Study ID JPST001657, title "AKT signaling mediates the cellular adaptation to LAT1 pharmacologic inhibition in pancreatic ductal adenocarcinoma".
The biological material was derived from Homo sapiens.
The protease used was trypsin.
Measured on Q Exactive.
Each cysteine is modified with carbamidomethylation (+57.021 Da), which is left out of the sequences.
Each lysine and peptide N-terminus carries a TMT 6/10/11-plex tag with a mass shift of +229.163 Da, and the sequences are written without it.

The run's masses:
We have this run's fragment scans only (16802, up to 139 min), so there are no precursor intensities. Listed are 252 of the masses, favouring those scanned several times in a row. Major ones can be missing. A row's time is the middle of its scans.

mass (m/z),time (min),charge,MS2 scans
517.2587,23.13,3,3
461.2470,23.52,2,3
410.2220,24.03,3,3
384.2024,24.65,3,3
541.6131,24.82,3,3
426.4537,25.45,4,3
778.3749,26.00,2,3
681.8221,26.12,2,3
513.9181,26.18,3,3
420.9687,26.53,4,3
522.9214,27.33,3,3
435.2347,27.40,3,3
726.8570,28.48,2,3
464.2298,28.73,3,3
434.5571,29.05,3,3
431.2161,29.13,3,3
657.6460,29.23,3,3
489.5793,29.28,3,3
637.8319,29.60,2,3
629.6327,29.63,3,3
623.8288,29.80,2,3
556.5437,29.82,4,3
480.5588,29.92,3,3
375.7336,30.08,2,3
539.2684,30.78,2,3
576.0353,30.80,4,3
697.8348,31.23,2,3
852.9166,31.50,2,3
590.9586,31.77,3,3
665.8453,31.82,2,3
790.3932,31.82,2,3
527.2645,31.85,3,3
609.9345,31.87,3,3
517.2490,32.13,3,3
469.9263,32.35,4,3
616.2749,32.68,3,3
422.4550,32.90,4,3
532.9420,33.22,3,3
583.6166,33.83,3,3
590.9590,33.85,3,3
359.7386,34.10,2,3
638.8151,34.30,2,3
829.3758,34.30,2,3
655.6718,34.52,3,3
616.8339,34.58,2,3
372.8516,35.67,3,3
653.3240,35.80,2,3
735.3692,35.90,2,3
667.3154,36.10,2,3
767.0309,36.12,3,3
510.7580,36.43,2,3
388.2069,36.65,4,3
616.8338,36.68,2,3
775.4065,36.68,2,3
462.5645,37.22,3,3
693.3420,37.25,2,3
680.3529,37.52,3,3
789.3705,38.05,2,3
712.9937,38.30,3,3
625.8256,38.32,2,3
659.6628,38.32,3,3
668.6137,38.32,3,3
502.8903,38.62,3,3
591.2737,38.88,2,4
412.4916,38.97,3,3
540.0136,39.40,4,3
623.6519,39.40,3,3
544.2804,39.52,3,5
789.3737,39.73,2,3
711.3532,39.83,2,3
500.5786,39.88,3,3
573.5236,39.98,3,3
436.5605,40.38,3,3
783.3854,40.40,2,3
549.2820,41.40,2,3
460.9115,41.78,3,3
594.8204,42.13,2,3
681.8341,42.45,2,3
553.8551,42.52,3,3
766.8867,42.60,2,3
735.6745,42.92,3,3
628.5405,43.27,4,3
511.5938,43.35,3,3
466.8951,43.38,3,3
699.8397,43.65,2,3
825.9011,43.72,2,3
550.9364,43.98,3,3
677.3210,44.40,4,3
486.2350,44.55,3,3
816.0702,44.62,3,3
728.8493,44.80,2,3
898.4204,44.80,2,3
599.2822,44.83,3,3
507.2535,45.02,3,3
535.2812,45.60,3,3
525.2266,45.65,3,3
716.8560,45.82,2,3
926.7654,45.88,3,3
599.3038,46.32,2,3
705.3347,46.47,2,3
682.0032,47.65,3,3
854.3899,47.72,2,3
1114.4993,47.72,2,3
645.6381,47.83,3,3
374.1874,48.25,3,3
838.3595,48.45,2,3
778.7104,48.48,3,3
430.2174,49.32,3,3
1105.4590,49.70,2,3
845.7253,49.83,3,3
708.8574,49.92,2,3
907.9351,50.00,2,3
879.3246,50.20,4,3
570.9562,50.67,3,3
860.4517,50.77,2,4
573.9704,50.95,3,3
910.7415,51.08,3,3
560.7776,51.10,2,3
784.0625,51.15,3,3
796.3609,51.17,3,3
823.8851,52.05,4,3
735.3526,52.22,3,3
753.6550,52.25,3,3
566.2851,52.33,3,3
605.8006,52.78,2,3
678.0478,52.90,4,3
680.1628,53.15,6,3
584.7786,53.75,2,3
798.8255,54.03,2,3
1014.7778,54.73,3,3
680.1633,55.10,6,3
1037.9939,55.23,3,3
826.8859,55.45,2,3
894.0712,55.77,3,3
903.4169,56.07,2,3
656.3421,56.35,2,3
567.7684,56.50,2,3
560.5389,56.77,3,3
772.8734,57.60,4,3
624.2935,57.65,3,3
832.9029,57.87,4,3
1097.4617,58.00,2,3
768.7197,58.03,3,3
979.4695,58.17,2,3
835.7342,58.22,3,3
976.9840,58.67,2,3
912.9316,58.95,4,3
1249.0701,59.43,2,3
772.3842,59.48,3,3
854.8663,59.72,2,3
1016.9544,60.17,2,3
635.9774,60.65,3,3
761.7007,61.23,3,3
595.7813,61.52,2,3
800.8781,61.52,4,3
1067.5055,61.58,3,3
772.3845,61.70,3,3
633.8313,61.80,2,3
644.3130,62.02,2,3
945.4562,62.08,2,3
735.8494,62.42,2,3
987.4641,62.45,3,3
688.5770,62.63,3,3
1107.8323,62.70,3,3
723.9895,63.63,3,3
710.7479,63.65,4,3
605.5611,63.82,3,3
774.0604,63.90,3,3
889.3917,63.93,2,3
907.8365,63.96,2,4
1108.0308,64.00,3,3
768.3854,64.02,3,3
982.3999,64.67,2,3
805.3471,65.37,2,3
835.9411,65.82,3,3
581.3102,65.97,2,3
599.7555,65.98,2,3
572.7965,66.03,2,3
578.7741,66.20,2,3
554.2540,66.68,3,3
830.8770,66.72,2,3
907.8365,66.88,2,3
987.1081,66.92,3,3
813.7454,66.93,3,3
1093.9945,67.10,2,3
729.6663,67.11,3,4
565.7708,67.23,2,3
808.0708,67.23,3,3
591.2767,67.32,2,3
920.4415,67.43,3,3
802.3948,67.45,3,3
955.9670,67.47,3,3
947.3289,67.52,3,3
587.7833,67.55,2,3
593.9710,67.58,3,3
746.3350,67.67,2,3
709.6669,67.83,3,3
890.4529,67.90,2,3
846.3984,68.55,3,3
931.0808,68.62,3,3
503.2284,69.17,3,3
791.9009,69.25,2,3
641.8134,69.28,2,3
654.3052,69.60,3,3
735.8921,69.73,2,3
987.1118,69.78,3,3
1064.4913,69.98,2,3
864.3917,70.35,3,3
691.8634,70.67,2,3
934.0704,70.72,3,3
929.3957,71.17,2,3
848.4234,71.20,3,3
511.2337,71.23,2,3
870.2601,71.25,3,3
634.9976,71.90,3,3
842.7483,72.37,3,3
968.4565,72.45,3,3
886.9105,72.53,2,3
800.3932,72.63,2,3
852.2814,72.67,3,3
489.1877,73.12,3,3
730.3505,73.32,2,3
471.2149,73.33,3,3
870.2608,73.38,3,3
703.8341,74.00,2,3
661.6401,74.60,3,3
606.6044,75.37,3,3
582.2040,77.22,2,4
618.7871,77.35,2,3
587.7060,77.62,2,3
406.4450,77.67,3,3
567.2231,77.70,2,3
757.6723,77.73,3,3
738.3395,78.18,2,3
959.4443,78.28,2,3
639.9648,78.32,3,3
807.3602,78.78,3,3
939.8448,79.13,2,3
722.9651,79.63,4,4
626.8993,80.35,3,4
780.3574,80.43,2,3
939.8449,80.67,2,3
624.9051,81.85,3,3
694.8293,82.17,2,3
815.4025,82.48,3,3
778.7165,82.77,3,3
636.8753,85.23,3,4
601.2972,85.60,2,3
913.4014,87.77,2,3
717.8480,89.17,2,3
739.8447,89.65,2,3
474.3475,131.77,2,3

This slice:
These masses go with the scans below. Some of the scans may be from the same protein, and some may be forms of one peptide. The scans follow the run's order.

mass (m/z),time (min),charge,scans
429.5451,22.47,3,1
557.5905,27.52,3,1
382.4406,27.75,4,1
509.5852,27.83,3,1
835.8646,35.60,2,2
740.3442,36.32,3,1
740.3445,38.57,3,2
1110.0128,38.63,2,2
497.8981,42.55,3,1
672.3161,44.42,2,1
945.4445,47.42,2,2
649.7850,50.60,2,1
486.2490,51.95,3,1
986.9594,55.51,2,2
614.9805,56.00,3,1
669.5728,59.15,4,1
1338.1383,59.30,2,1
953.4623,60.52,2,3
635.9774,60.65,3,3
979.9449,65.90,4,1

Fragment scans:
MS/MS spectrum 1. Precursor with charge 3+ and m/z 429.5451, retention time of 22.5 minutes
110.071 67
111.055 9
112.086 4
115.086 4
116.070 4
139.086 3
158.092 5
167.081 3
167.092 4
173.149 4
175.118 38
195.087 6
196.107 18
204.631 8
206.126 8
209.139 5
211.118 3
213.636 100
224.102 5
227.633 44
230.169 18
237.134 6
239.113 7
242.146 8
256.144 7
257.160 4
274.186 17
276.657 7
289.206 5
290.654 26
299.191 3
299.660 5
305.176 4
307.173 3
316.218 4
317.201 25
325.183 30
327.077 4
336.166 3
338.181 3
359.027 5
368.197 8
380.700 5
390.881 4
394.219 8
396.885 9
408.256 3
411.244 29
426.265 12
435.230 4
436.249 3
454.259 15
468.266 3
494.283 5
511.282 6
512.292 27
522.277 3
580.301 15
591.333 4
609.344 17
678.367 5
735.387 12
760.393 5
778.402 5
Candidate: SHGS(ph)PTHVR
P(correct): 0.99
Competing matches: none close
Peak assignments: immonium H 110.071, b2++ 227.633, y1 175.118, y3 411.244, y4 512.292, b4-H3PO4++ 290.654, b1 317.201, intact tag 230.169, y2 274.186, y5 609.344, b2 454.259, b4-H3PO4 580.301, a2 426.265, y7-H3PO4 735.387, parent-H3PO4+++ 396.885, y3++ 206.126, y3-NH3 394.219, y7-H3PO4++ 368.197, b3++ 256.144, TH internal 239.113, HV internal 237.134, HG internal 195.087, b3 511.282, a1 289.206, HV-CO internal 209.139, y6-H3PO4 678.367, y4-H2O 494.283, y1-NH3 158.092, b6-H3PO4 778.402, y2-NH3 257.160, PTHV internal 435.230, immonium R-NH3 112.086, y5-H2O 591.333, HG-CO internal 167.092, y5++ 305.176, THV internal 338.181, TH-CO internal 211.118, PTH internal 336.166, b2-H2O 436.249

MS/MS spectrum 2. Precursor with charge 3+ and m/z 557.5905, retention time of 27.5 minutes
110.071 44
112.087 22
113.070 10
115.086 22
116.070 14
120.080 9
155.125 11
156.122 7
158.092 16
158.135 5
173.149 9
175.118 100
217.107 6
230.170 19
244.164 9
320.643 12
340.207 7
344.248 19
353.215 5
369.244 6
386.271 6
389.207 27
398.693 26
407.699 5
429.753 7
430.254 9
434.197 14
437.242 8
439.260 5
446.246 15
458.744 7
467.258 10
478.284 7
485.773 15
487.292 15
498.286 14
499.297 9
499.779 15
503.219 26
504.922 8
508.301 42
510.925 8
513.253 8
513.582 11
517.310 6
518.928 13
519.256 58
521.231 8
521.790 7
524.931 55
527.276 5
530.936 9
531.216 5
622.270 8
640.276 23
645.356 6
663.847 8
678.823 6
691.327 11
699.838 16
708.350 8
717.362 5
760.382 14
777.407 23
Candidate: REFDRHS(ph)GSDR
P(correct): 0.95
Competing matches: REFDRHSGS(ph)DR [0.05]
Same sequence; the site is what is uncertain.
Peak assignments (best match): y1 175.118, parent-H3PO4+++ 524.931, immonium H 110.071, b4++ 389.207, y7-H3PO4++ 398.693, y5-H3PO4 503.219, y6-H3PO4 640.276, b4 777.407, immonium R-NH3 112.087, intact tag 230.170, y1-NH3 158.092, b10-H3PO4++ 699.838, y4 434.197, b4-NH3 760.382, b2-NH3 498.286, y6-H3PO4++ 320.643, b5++ 467.258, immonium F 120.080, b5-NH3++ 458.744, b1 386.271, b3-NH3 645.356, b6-NH3++ 527.276

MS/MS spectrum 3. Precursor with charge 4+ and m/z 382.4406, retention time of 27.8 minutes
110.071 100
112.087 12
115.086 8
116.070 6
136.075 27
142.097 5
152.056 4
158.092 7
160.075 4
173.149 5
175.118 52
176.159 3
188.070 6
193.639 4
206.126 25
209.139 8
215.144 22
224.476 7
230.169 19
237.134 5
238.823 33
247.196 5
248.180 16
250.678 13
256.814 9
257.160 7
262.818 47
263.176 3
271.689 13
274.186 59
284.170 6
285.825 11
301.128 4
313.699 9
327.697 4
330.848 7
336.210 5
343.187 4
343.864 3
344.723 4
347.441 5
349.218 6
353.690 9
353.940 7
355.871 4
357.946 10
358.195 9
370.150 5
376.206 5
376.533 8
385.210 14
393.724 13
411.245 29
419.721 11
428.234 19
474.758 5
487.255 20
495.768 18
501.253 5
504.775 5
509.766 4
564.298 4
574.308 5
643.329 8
Candidate: RREDS(ph)YHVR
P(correct): 0.99
Competing matches: none close
Peak assignments: immonium H 110.071, y2 274.186, y1 175.118, b4+++ 262.818, y3 411.245, immonium Y 136.075, y3++ 206.126, intact tag 230.169, b5-H3PO4++ 428.234, b4-NH3++ 385.210, b2++ 271.689, b4++ 393.724, immonium R-NH3 112.087, parent-H3PO4++++ 357.946, parent-H3PO4++++ isotope 358.195, y5-H3PO4 643.329, HV-CO internal 209.139, b3+++ 224.476, y1-NH3 158.092, y2-NH3 257.160, y4 574.308, b3++ 336.210, HV internal 237.134, b6-H3PO4++ 509.766, b3-NH3++ 327.697, b1++ 193.639, YH internal 301.128, b2-NH3++ 263.176

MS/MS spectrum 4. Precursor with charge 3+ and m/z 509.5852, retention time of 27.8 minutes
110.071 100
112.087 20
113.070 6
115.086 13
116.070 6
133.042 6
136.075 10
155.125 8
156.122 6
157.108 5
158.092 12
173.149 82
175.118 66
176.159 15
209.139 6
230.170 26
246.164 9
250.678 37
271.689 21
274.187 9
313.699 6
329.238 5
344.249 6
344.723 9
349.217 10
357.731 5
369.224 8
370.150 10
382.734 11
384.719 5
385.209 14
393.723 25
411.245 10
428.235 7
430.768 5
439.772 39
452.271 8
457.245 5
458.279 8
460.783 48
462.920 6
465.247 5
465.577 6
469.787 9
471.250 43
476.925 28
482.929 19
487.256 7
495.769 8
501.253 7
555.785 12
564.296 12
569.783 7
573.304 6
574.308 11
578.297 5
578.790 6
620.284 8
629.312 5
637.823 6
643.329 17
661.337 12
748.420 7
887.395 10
The same neutral mass as scan 3, in a different charge state and at about the same time. The peaks in common include scan 3's b2++, b4++, y1, y2, y3 and y4.
Candidate: RREDS(ph)YHVR
P(correct): 0.99
Competing matches: none close
Peak assignments: immonium H 110.071, y1 175.118, parent-H3PO4+++ 476.925, intact tag 230.170, b4++ 393.723, b2++ 271.689, immonium R-NH3 112.087, y5-H3PO4 643.329, b4-NH3++ 385.209, y1-NH3 158.092, y4 574.308, y7-H3PO4 887.395, immonium Y 136.075, y3 411.245, y2 274.187, b5-H3PO4++ 428.235, b7-H3PO4++ 578.297, y1-H2O 157.108, b4-H2O++ 384.719

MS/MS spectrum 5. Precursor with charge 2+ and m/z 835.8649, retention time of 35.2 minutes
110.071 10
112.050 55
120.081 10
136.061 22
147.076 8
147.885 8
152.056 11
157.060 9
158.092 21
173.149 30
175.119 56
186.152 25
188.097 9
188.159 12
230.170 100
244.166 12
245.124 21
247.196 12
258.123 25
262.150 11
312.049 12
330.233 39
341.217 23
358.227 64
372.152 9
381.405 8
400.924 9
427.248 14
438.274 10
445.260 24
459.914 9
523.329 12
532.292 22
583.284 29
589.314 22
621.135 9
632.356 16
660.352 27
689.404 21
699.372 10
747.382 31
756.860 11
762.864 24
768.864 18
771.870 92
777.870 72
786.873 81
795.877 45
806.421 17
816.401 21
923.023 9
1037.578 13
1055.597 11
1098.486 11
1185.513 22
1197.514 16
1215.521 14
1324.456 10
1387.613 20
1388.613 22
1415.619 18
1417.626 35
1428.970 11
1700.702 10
Candidate: QSSGASSSS(ph)FSSSR
P(correct): 0.40
Competing matches: QSSGASS(ph)SSFSSSR [0.40]; QSSGASSS(ph)SFSSSR [0.15]
Same sequence; the site is what is uncertain.
Peak assignments (best match): intact tag 230.170, parent-H3PO4++ 786.873, b1 358.227, y1 175.119, a1 330.233, b6 747.382, y5 583.284, b5 660.352, b2 445.260, b4 589.314, b3 532.292, b7-H2O 816.401, y2-NH3 245.124, y1-NH3 158.092, a5 632.356, b2-H2O 427.248, y13-H3PO4 1215.521, y2 262.150, immonium F 120.081

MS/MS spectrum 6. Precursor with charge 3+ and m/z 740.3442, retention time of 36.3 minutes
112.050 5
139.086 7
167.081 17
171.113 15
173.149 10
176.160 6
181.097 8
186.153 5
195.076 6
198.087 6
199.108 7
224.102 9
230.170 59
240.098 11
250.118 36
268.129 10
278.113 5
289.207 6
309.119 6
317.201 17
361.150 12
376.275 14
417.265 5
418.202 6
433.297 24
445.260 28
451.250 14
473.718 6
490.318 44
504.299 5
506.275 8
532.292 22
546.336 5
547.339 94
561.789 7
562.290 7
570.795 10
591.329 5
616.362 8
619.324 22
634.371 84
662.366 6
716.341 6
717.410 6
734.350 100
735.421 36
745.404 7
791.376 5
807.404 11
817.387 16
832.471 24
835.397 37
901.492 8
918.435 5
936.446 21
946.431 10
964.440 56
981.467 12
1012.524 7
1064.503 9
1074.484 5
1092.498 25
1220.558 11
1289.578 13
Candidate: SQSSDTEQQS(ph)PTSGGGK
P(correct): 0.99
Competing matches: none close
Peak assignments: b5 734.350, y4 547.339, y5 634.371, intact tag 230.170, b7 964.440, y3 490.318, b6 835.397, y6 735.421, b2 445.260, b8 1092.498, y7 832.471, y2 433.297, b4 619.324, b3 532.292, a7 936.446, b1 317.201, b6-H2O 817.387, PT-CO internal 171.113, y8-H3PO4++ 451.250, y1 376.275, b10-H3PO4 1289.578, y8-H2O 981.467, b9 1220.558, a6 807.404, b7-H2O 946.431, a8 1064.503, PT-H2O internal 181.097, y5-H2O 616.362, y8-H3PO4 901.492, PT internal 199.108, y6-H2O 717.410, b5-H2O 716.341, a1 289.207, a4 591.329, a2 417.265, a3 504.299, b8-H2O 1074.484

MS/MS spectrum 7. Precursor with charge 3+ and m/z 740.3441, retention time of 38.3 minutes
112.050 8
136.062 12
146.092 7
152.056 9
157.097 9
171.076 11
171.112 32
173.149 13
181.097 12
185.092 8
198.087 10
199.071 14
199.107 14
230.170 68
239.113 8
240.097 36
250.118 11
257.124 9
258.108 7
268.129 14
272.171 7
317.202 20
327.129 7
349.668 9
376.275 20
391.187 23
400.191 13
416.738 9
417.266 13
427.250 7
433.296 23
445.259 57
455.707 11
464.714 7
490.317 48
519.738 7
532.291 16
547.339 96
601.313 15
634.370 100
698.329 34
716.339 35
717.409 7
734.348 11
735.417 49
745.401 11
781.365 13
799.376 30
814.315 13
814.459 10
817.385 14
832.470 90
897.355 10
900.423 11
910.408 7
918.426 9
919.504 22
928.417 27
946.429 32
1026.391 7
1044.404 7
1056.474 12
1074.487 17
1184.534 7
The same precursor as scan 6, but 2 min later. A modification may sit on another residue here, which would move the fragments between the two sites. Recurring here: that scan's b3, y1, y2, y3, y4, y5, y6 and y7.
Candidate: SQSS(ph)DTEQQSPTSGGGK
P(correct): 0.95
Competing matches: none close
Peak assignments: y5 634.370, y4 547.339, y7 832.470, intact tag 230.170, b2 445.259, y6 735.417, y3 490.317, EQ-H2O internal 240.097, b5-H3PO4 716.339, PT-CO internal 171.112, b7-H3PO4 946.429, y2 433.296, y8 919.504, y1 376.275, b1 317.202, b8-H3PO4 1074.487, b3 532.291, b4-H3PO4 601.313, b6-H3PO4 817.385, PT internal 199.107, b5 814.315, a2 417.266, PT-H2O internal 181.097, b6-H2O 897.355, y7-H2O 814.459, y7++ 416.738, QQ internal 257.124, SP-CO internal 157.097, SP internal 185.092, EQ internal 258.108, b2-H2O 427.250, b7-H2O 1026.391, y6-H2O 717.409, b7 1044.404

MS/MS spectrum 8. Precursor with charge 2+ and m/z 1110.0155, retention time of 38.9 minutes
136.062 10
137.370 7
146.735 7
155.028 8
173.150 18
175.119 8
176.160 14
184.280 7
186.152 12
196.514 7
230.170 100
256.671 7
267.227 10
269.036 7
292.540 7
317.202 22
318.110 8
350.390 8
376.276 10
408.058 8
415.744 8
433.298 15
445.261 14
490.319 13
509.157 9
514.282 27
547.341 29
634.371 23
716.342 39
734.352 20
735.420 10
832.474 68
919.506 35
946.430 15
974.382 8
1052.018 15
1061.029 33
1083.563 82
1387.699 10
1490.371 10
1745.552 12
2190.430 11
The same neutral mass as scan 6, at another charge, but 3 min later. A modification may sit on another residue here, which would move the fragments between the two sites. The peaks in common include that scan's b5, y1, y2, y3, y4, y5, y6 and y7.
Candidate: SQSSDT(ph)EQQSPTSGGGK
P(correct): 0.95
Competing matches: none close
Peak assignments: intact tag 230.170, y7 832.474, b5-H2O 716.342, y8 919.506, parent-H3PO4++ 1061.029, y4 547.341, b3-H2O 514.282, y5 634.371, b1 317.202, b5 734.352, b7-H3PO4 946.430, y2 433.298, b2 445.261, y3 490.319, y6 735.420, y12-H3PO4 1387.699, y1 376.276

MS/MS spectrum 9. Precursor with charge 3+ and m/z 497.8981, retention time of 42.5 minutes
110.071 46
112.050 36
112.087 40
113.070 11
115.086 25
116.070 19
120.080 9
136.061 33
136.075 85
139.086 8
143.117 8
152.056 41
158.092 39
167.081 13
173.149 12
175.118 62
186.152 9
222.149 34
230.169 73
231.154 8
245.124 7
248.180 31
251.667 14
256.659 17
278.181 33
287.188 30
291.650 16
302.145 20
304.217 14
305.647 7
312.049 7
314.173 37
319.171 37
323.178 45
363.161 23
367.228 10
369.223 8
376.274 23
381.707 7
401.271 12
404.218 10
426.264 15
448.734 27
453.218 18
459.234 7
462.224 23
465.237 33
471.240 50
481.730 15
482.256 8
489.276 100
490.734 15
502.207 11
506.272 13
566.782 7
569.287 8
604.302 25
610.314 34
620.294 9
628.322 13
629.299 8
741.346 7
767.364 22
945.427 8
Candidate: GRS(ph)DYDGIGSR
P(correct): 0.99
Competing matches: none close
Peak assignments: y5 489.276, immonium Y 136.075, intact tag 230.169, y1 175.118, immonium R-NH3 112.087, y1-NH3 158.092, b4-H3PO4++ 314.173, y3 319.171, b2++ 222.149, parent-H3PO4+++ 465.237, b1 287.188, y6 604.302, b4++ 363.161, y7 767.364, y3-NH3 302.145, b6-H3PO4++ 453.218, b3-H3PO4++ 256.659, b2-NH3 426.264, b7-H3PO4++ 481.730, b6++ 502.207, b3++ 305.647, y2-NH3 245.124, b9-H3PO4++ 566.782

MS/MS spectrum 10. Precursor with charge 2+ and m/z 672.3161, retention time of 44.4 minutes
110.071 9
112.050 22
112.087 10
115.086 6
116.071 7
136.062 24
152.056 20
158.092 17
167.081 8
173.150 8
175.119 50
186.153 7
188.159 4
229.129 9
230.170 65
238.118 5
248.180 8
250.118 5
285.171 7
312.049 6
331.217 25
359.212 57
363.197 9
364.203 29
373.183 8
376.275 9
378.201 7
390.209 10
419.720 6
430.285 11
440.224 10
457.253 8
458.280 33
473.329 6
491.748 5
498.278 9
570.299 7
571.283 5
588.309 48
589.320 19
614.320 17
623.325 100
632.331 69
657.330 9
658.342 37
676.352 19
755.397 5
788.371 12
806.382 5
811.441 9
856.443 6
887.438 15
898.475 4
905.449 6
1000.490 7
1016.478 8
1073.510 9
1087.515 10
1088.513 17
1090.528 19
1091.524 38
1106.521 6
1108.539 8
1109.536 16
Candidate: EVMS(ph)PTGSAR
P(correct): 0.99
Competing matches: none close
Peak assignments: parent-H3PO4++ 623.325, intact tag 230.170, b1 359.212, y1 175.119, y6 588.309, b4-H3PO4 658.342, b2 458.280, a1 331.217, b3 589.320, y1-NH3 158.092, y9-H3PO4 887.438, y8-H3PO4 788.371, a2 430.285, immonium R-NH3 112.087, y4 390.209, y2-NH3 229.129, y7-H3PO4 657.330, y4-NH3 373.183, y6-H2O 570.299, b8-H3PO4 1000.490, b6-H3PO4 856.443, y6-NH3 571.283, b5-H3PO4 755.397

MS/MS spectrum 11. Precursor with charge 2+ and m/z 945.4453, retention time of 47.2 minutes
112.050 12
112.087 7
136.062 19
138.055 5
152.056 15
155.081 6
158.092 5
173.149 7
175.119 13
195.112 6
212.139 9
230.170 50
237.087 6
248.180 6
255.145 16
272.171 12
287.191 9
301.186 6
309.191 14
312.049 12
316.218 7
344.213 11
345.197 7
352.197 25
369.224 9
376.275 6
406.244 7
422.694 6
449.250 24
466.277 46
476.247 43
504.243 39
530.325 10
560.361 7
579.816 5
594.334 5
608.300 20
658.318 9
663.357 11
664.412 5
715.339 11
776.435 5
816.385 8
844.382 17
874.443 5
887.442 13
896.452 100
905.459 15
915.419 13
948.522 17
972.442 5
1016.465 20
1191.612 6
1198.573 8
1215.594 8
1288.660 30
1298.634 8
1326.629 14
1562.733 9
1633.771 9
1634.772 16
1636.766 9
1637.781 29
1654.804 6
Candidate: GGCPGGEATLS(ph)QPPPR
P(correct): 0.99
Competing matches: none close
Peak assignments: parent-H3PO4++ 896.452, intact tag 230.170, y4 466.277, a3 476.247, b3 504.243, y13-H3PO4 1288.660, y3-NH3 352.197, y4-NH3 449.250, b9 1016.465, y9-H3PO4 948.522, b7 844.382, y2-NH3 255.145, b12-H3PO4 1326.629, b8 915.419, y1 175.119, y2 272.171, b2 344.213, b6 715.339, y6-H3PO4 663.357, y3 369.224, b5 658.318, b1 287.191, a7 816.385, b11-H3PO4 1198.573, immonium R-NH3 112.087, a2 316.218, y12-H3PO4 1191.612, PP internal 195.112, PG internal 155.081, y7-H3PO4 776.435, y5 594.334, y1-NH3 158.092

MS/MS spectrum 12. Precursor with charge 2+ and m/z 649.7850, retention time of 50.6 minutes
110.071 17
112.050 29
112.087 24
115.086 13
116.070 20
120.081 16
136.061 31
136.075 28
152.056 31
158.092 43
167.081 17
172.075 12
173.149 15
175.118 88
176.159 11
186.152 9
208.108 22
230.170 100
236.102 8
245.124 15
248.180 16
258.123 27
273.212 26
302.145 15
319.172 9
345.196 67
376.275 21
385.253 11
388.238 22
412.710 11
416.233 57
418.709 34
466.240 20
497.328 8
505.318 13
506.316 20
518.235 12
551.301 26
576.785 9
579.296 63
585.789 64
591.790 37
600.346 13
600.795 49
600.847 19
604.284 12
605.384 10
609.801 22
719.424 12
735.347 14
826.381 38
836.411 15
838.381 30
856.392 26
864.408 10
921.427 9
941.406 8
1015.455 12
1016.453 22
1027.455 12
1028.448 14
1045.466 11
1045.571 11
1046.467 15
Candidate: DAYSS(ph)FGSR
P(correct): 0.80
Competing matches: DAYS(ph)SFGSR [0.15]
Same sequence; the site is what is uncertain.
Peak assignments (best match): intact tag 230.170, y1 175.118, b1 345.196, b3 579.296, b2 416.233, parent-H3PO4++ 600.795, y1-NH3 158.092, immonium Y 136.075, a3 551.301, y8-H3PO4 856.392, immonium R-NH3 112.087, a2 388.238, y4 466.240, immonium F 120.081, y2-NH3 245.124, y3-NH3 302.145, b5-H3PO4 735.347, y3 319.172

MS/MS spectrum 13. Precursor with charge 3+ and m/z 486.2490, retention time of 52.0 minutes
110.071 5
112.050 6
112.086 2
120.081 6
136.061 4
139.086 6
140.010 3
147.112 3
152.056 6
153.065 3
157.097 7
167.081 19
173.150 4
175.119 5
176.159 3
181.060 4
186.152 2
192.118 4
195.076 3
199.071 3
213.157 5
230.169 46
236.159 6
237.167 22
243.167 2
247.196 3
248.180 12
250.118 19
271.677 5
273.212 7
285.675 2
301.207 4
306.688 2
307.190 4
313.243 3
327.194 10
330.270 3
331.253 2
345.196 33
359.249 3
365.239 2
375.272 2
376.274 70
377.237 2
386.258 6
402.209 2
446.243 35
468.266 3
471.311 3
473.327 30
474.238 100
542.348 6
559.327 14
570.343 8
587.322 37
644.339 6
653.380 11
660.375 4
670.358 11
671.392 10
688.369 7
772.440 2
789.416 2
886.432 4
Candidate: DELTES(ph)PK
P(correct): 0.99
Competing matches: none close
Peak assignments: b2 474.238, y1 376.274, intact tag 230.169, b3 587.322, a2 446.243, b1 345.196, y2 473.327, y2++ 237.167, a3 559.327, b4-H2O 670.358, y4-H3PO4 671.392, b4 688.369, y3-H3PO4 542.348, y3-H3PO4++ 271.677, b6-H3PO4 886.432, a4 660.375, y1-NH3 359.249, y5-H3PO4 772.440

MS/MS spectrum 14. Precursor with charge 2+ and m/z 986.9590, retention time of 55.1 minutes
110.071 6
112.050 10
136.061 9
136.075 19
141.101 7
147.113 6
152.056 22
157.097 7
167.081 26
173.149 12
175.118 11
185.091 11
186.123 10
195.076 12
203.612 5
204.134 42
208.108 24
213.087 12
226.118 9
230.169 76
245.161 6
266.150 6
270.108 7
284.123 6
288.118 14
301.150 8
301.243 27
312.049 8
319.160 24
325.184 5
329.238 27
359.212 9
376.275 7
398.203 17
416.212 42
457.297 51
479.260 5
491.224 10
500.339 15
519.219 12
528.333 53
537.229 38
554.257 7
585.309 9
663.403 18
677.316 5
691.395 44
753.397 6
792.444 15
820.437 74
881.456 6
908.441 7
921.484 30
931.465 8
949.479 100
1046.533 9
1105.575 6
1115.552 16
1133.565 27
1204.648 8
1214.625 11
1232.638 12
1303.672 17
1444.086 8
Candidate: none found

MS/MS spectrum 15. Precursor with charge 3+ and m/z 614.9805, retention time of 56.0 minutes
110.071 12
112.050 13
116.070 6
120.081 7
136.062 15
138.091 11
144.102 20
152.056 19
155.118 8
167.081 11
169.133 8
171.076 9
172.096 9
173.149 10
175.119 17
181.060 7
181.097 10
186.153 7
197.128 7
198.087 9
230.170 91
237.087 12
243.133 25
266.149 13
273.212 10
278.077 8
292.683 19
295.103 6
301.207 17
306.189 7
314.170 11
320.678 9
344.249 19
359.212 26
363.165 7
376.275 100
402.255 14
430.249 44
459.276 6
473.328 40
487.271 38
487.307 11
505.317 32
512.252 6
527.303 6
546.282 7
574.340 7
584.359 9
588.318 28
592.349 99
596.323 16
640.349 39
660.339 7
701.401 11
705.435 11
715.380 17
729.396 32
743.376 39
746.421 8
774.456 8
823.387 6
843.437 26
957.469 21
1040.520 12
Candidate: EQELNQS(ph)ISEK
P(correct): 0.99
Competing matches: none close
Peak assignments: y1 376.275, y3 592.349, intact tag 230.170, b2 487.271, b4 729.396, y2 505.317, a3 588.318, b5 843.437, b1 359.212, b7-H3PO4 1040.520, a4 701.401, y4 705.435, y2-H2O 487.307, y5-H3PO4 774.456, y3-H2O 574.340, a2 459.276

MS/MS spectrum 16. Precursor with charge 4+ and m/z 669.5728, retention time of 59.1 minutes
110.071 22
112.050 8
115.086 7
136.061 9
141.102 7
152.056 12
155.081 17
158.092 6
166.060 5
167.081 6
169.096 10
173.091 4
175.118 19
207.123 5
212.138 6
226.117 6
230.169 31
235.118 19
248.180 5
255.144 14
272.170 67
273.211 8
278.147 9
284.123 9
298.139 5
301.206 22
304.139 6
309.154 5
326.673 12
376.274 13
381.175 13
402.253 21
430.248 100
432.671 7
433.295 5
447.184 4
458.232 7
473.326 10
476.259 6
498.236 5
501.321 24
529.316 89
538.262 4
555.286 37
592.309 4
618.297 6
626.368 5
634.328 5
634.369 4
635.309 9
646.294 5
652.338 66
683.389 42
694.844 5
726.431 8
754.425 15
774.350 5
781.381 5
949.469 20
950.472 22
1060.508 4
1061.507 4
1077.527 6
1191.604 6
Candidate: AEVPGATGGDS(ph)PHLQPAEPPGEPR
P(correct): 0.75
Competing matches: AEVPGAT(ph)GGDSPHLQPAEPPGEPR [0.25]
Same sequence; the site is what is uncertain.
Peak assignments (best match): b2 430.248, b3 529.316, y2 272.170, y6 652.338, b5 683.389, y5 555.286, intact tag 230.169, a3 501.321, b1 301.206, immonium H 110.071, y9 isotope 950.472, a2 402.253, y9 949.469, PH internal 235.118, y1 175.118, PG internal 155.081, b6 754.425, y2-NH3 255.144, EPPG internal 381.175, y6++ 326.673, PA internal 169.096, PGE internal 284.123, y5++ 278.147, y6-NH3 635.309, a1 273.211, a6 726.431, PA-CO internal 141.102, y4 458.232, QP internal 226.117, PHLQ internal 476.259, y10 1077.527, y1-NH3 158.092, y6-H2O 634.328, PH-CO internal 207.123, b4 626.368, PAE internal 298.139, y7 781.381, AT internal 173.091, y10-NH3 isotope 1061.507, y5-NH3 538.262, y10-NH3 1060.508

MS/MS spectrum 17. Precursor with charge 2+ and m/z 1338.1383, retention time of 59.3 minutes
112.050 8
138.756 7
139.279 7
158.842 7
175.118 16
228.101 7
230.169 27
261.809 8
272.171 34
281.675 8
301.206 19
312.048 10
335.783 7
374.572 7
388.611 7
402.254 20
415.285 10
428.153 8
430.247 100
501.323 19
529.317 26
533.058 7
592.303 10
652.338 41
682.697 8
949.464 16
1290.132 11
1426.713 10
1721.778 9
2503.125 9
Candidate: AEVPGATGGDS(ph)PHLQPAEPPGEPR
P(correct): 0.65
Competing matches: AEVPGAT(ph)GGDSPHLQPAEPPGEPR [0.25]
Same sequence; the site is what is uncertain.
Peak assignments (best match): b2 430.247, y6 652.338, y2 272.171, intact tag 230.169, b3 529.317, a2 402.254, a3 501.323, b1 301.206, y1 175.118, y9 949.464

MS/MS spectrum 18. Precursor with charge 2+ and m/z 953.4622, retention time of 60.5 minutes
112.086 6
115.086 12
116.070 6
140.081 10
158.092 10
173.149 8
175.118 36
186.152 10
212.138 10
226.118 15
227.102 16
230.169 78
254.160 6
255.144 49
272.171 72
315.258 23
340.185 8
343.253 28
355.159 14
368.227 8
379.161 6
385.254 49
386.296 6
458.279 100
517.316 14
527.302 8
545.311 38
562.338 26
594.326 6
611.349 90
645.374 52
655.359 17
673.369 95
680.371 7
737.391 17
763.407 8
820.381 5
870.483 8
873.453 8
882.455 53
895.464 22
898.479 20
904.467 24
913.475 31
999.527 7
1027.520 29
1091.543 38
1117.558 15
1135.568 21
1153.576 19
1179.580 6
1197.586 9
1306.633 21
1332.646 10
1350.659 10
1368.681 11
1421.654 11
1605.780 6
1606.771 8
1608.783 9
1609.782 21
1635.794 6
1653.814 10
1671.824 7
Candidate: LDSQPQETS(ph)PELPR
P(correct): 0.95
Competing matches: none close
Peak assignments: b2 458.279, b4 673.369, y5 611.349, intact tag 230.169, y2 272.171, a4 645.374, y2-NH3 255.144, y3 385.254, b3 545.311, y1 175.118, b7 1027.520, b1 343.253, parent-H3PO4++ 904.467, a1 315.258, y10-H3PO4 1135.568, b6 898.479, b4-H2O 655.359, PE internal 227.102, QP internal 226.118, a3 517.316, PQE internal 355.159, y12-H3PO4 1350.659, y1-NH3 158.092, b9-H3PO4 1197.586, y3-NH3 368.227, a6 870.483, PEL internal 340.185, b3-H2O 527.302, y6-H3PO4 680.371, a7 999.527, y5-NH3 594.326, immonium R-NH3 112.086, y2-H2O 254.160

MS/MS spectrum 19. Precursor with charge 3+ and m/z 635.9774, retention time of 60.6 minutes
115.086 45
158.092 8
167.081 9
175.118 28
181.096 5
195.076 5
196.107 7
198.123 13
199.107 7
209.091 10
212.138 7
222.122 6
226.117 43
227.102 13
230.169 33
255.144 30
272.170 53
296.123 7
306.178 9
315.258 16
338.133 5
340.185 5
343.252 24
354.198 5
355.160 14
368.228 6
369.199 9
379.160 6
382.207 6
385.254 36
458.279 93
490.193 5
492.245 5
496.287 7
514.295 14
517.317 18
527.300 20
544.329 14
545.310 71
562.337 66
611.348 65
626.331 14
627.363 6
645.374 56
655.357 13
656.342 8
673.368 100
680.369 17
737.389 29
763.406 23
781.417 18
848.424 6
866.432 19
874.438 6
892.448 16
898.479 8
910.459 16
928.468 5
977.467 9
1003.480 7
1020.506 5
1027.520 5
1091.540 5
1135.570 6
The same neutral mass as scan 18, at another charge and at about the same time. Recurring here: that scan's b3, b4, b6, b7, y1, y2, y3 and y5.
Candidate: LDSQPQETS(ph)PELPR
P(correct): 0.95
Competing matches: none close
Peak assignments: b4 673.368, b2 458.279, b3 545.310, y5 611.348, a4 645.374, y2 272.170, QP internal 226.117, y3 385.254, intact tag 230.169, y2-NH3 255.144, y1 175.118, b1 343.252, b3-H2O 527.300, a3 517.317, y7-H3PO4 781.417, y6-H3PO4 680.369, a1 315.258, y8-H3PO4 910.459, y4 514.295, PQE internal 355.160, b4-H2O 655.357, PE internal 227.102, QP-CO internal 198.123, PE-H2O internal 209.091, y5++ 306.178, b4-NH3 656.342, y1-NH3 158.092, b6 898.479, y4-H2O 496.287, PE-CO internal 199.107, y3-NH3 368.228, y10-H3PO4 1135.570, b7 1027.520, PEL internal 340.185

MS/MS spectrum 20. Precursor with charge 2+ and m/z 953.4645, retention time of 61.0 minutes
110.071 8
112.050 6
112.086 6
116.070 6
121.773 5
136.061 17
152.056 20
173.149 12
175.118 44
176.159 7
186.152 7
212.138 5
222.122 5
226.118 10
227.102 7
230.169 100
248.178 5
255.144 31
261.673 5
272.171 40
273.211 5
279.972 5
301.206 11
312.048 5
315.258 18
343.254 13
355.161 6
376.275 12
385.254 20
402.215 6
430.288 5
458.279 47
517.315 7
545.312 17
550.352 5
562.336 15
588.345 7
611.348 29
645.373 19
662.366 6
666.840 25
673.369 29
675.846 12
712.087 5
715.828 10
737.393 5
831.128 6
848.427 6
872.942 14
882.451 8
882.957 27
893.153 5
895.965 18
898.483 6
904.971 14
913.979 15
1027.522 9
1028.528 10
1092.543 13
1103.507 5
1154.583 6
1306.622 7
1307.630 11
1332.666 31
Same neutral mass as scan 19, at another charge and at about the same time. Recurring here: scan 19's b3, b4, b6, b7, y1, y2, y3 and y5.
Candidate: LDSQPQETS(ph)PELPR
P(correct): 0.85
Competing matches: LDSQPQET(ph)SPELPR [0.15]
Same sequence; the site is what is uncertain.
Peak assignments (best match): intact tag 230.169, b2 458.279, y1 175.118, y2 272.171, y2-NH3 255.144, y5 611.348, b4 673.369, y3 385.254, a4 645.373, a1 315.258, b3 545.312, b1 343.254, b7 isotope 1028.528, b7 1027.522, a3 517.315, PQE internal 355.161, b6 898.483, immonium R-NH3 112.086, a2 430.288

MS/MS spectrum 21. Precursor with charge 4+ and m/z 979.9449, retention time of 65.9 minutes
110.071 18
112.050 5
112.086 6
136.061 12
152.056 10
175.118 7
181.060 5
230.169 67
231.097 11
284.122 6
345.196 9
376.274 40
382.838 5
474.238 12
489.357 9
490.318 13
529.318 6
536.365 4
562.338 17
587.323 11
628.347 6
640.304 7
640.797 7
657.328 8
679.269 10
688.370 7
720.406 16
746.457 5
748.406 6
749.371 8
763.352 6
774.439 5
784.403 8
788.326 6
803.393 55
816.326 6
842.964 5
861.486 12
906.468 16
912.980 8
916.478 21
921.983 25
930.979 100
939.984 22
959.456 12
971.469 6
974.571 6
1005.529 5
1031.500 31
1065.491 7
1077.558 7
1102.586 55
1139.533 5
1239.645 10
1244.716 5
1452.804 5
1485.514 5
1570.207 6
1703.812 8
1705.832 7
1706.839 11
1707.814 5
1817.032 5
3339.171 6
Candidate: DELTDLDQSNVTEET(ph)PEGEEHHPVADTENK
P(correct): 0.85
Competing matches: DELTDLDQS(ph)NVTEETPEGEEHHPVADTENK [0.10]; DELTDLDQSNVT(ph)EETPEGEEHHPVADTENK [0.05]
Same sequence; the site is what is uncertain.
Peak assignments (best match): intact tag 230.169, y8 1102.586, b5 803.393, y1 376.274, b7 1031.500, b6 916.478, immonium H 110.071, y4 720.406, y6 906.468, y2 490.318, b2 474.238, y15++ 959.456, b3 587.323, y9 1239.645, PEGEEH internal 679.269, b1 345.196, y17-H3PO4++ 1065.491, b4 688.370, PEG internal 284.122, y7 1005.529

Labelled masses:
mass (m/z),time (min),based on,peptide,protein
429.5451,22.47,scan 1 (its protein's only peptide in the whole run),SHGS(ph)PTHVR,RPRD2 (rests on one peptide)
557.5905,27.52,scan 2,REFDRHS(ph)GSDR (site uncertain),SERBP1
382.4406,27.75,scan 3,RREDS(ph)YHVR,CLK2
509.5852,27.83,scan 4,RREDS(ph)YHVR,CLK2
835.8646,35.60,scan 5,QSSGASSSS(ph)FSSSR (site uncertain),DDX3X
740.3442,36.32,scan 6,SQSSDTEQQS(ph)PTSGGGK,EIF4B
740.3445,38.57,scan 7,SQSS(ph)DTEQQSPTSGGGK,EIF4B
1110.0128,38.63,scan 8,SQSSDT(ph)EQQSPTSGGGK,EIF4B
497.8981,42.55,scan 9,GRS(ph)DYDGIGSR,DDX3X
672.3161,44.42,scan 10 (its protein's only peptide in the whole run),EVMS(ph)PTGSAR,MSI1 (rests on one peptide)
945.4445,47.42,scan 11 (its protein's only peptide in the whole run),GGCPGGEATLS(ph)QPPPR,BTF3 (rests on one peptide)
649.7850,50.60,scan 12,DAYSS(ph)FGSR (site uncertain),DDX3X (or a close relative)
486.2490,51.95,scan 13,DELTES(ph)PK,SERBP1
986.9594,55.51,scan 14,unassigned,-
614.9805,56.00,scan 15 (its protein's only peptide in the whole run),EQELNQS(ph)ISEK,TRIP11 (rests on one peptide)
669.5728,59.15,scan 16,AEVPGATGGDS(ph)PHLQPAEPPGEPR (site uncertain),MYEF2
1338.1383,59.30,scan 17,AEVPGATGGDS(ph)PHLQPAEPPGEPR (site uncertain),MYEF2
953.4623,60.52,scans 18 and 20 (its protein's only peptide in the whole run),LDSQPQETS(ph)PELPR,TRAFD1 (rests on one peptide)
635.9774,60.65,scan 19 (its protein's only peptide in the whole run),LDSQPQETS(ph)PELPR,TRAFD1 (rests on one peptide)
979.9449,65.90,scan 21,DELTDLDQSNVTEET(ph)PEGEEHHPVADTENK (site uncertain),a variant or close relative of SERBP1

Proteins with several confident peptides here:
- Scans 2, 13 and 21: 3 peptides of SERPINE1 mRNA-binding protein 1 (SERBP1, Q8NC51) or of its close relatives.
- Scans 5, 9 and 12: 3 peptides of ATP-dependent RNA helicase DDX3X (DDX3X, O00571). These scans cover residues 67-75, 100-110 and 604-617 of its 662 residues. 1 of the peptides could also come from a close relative.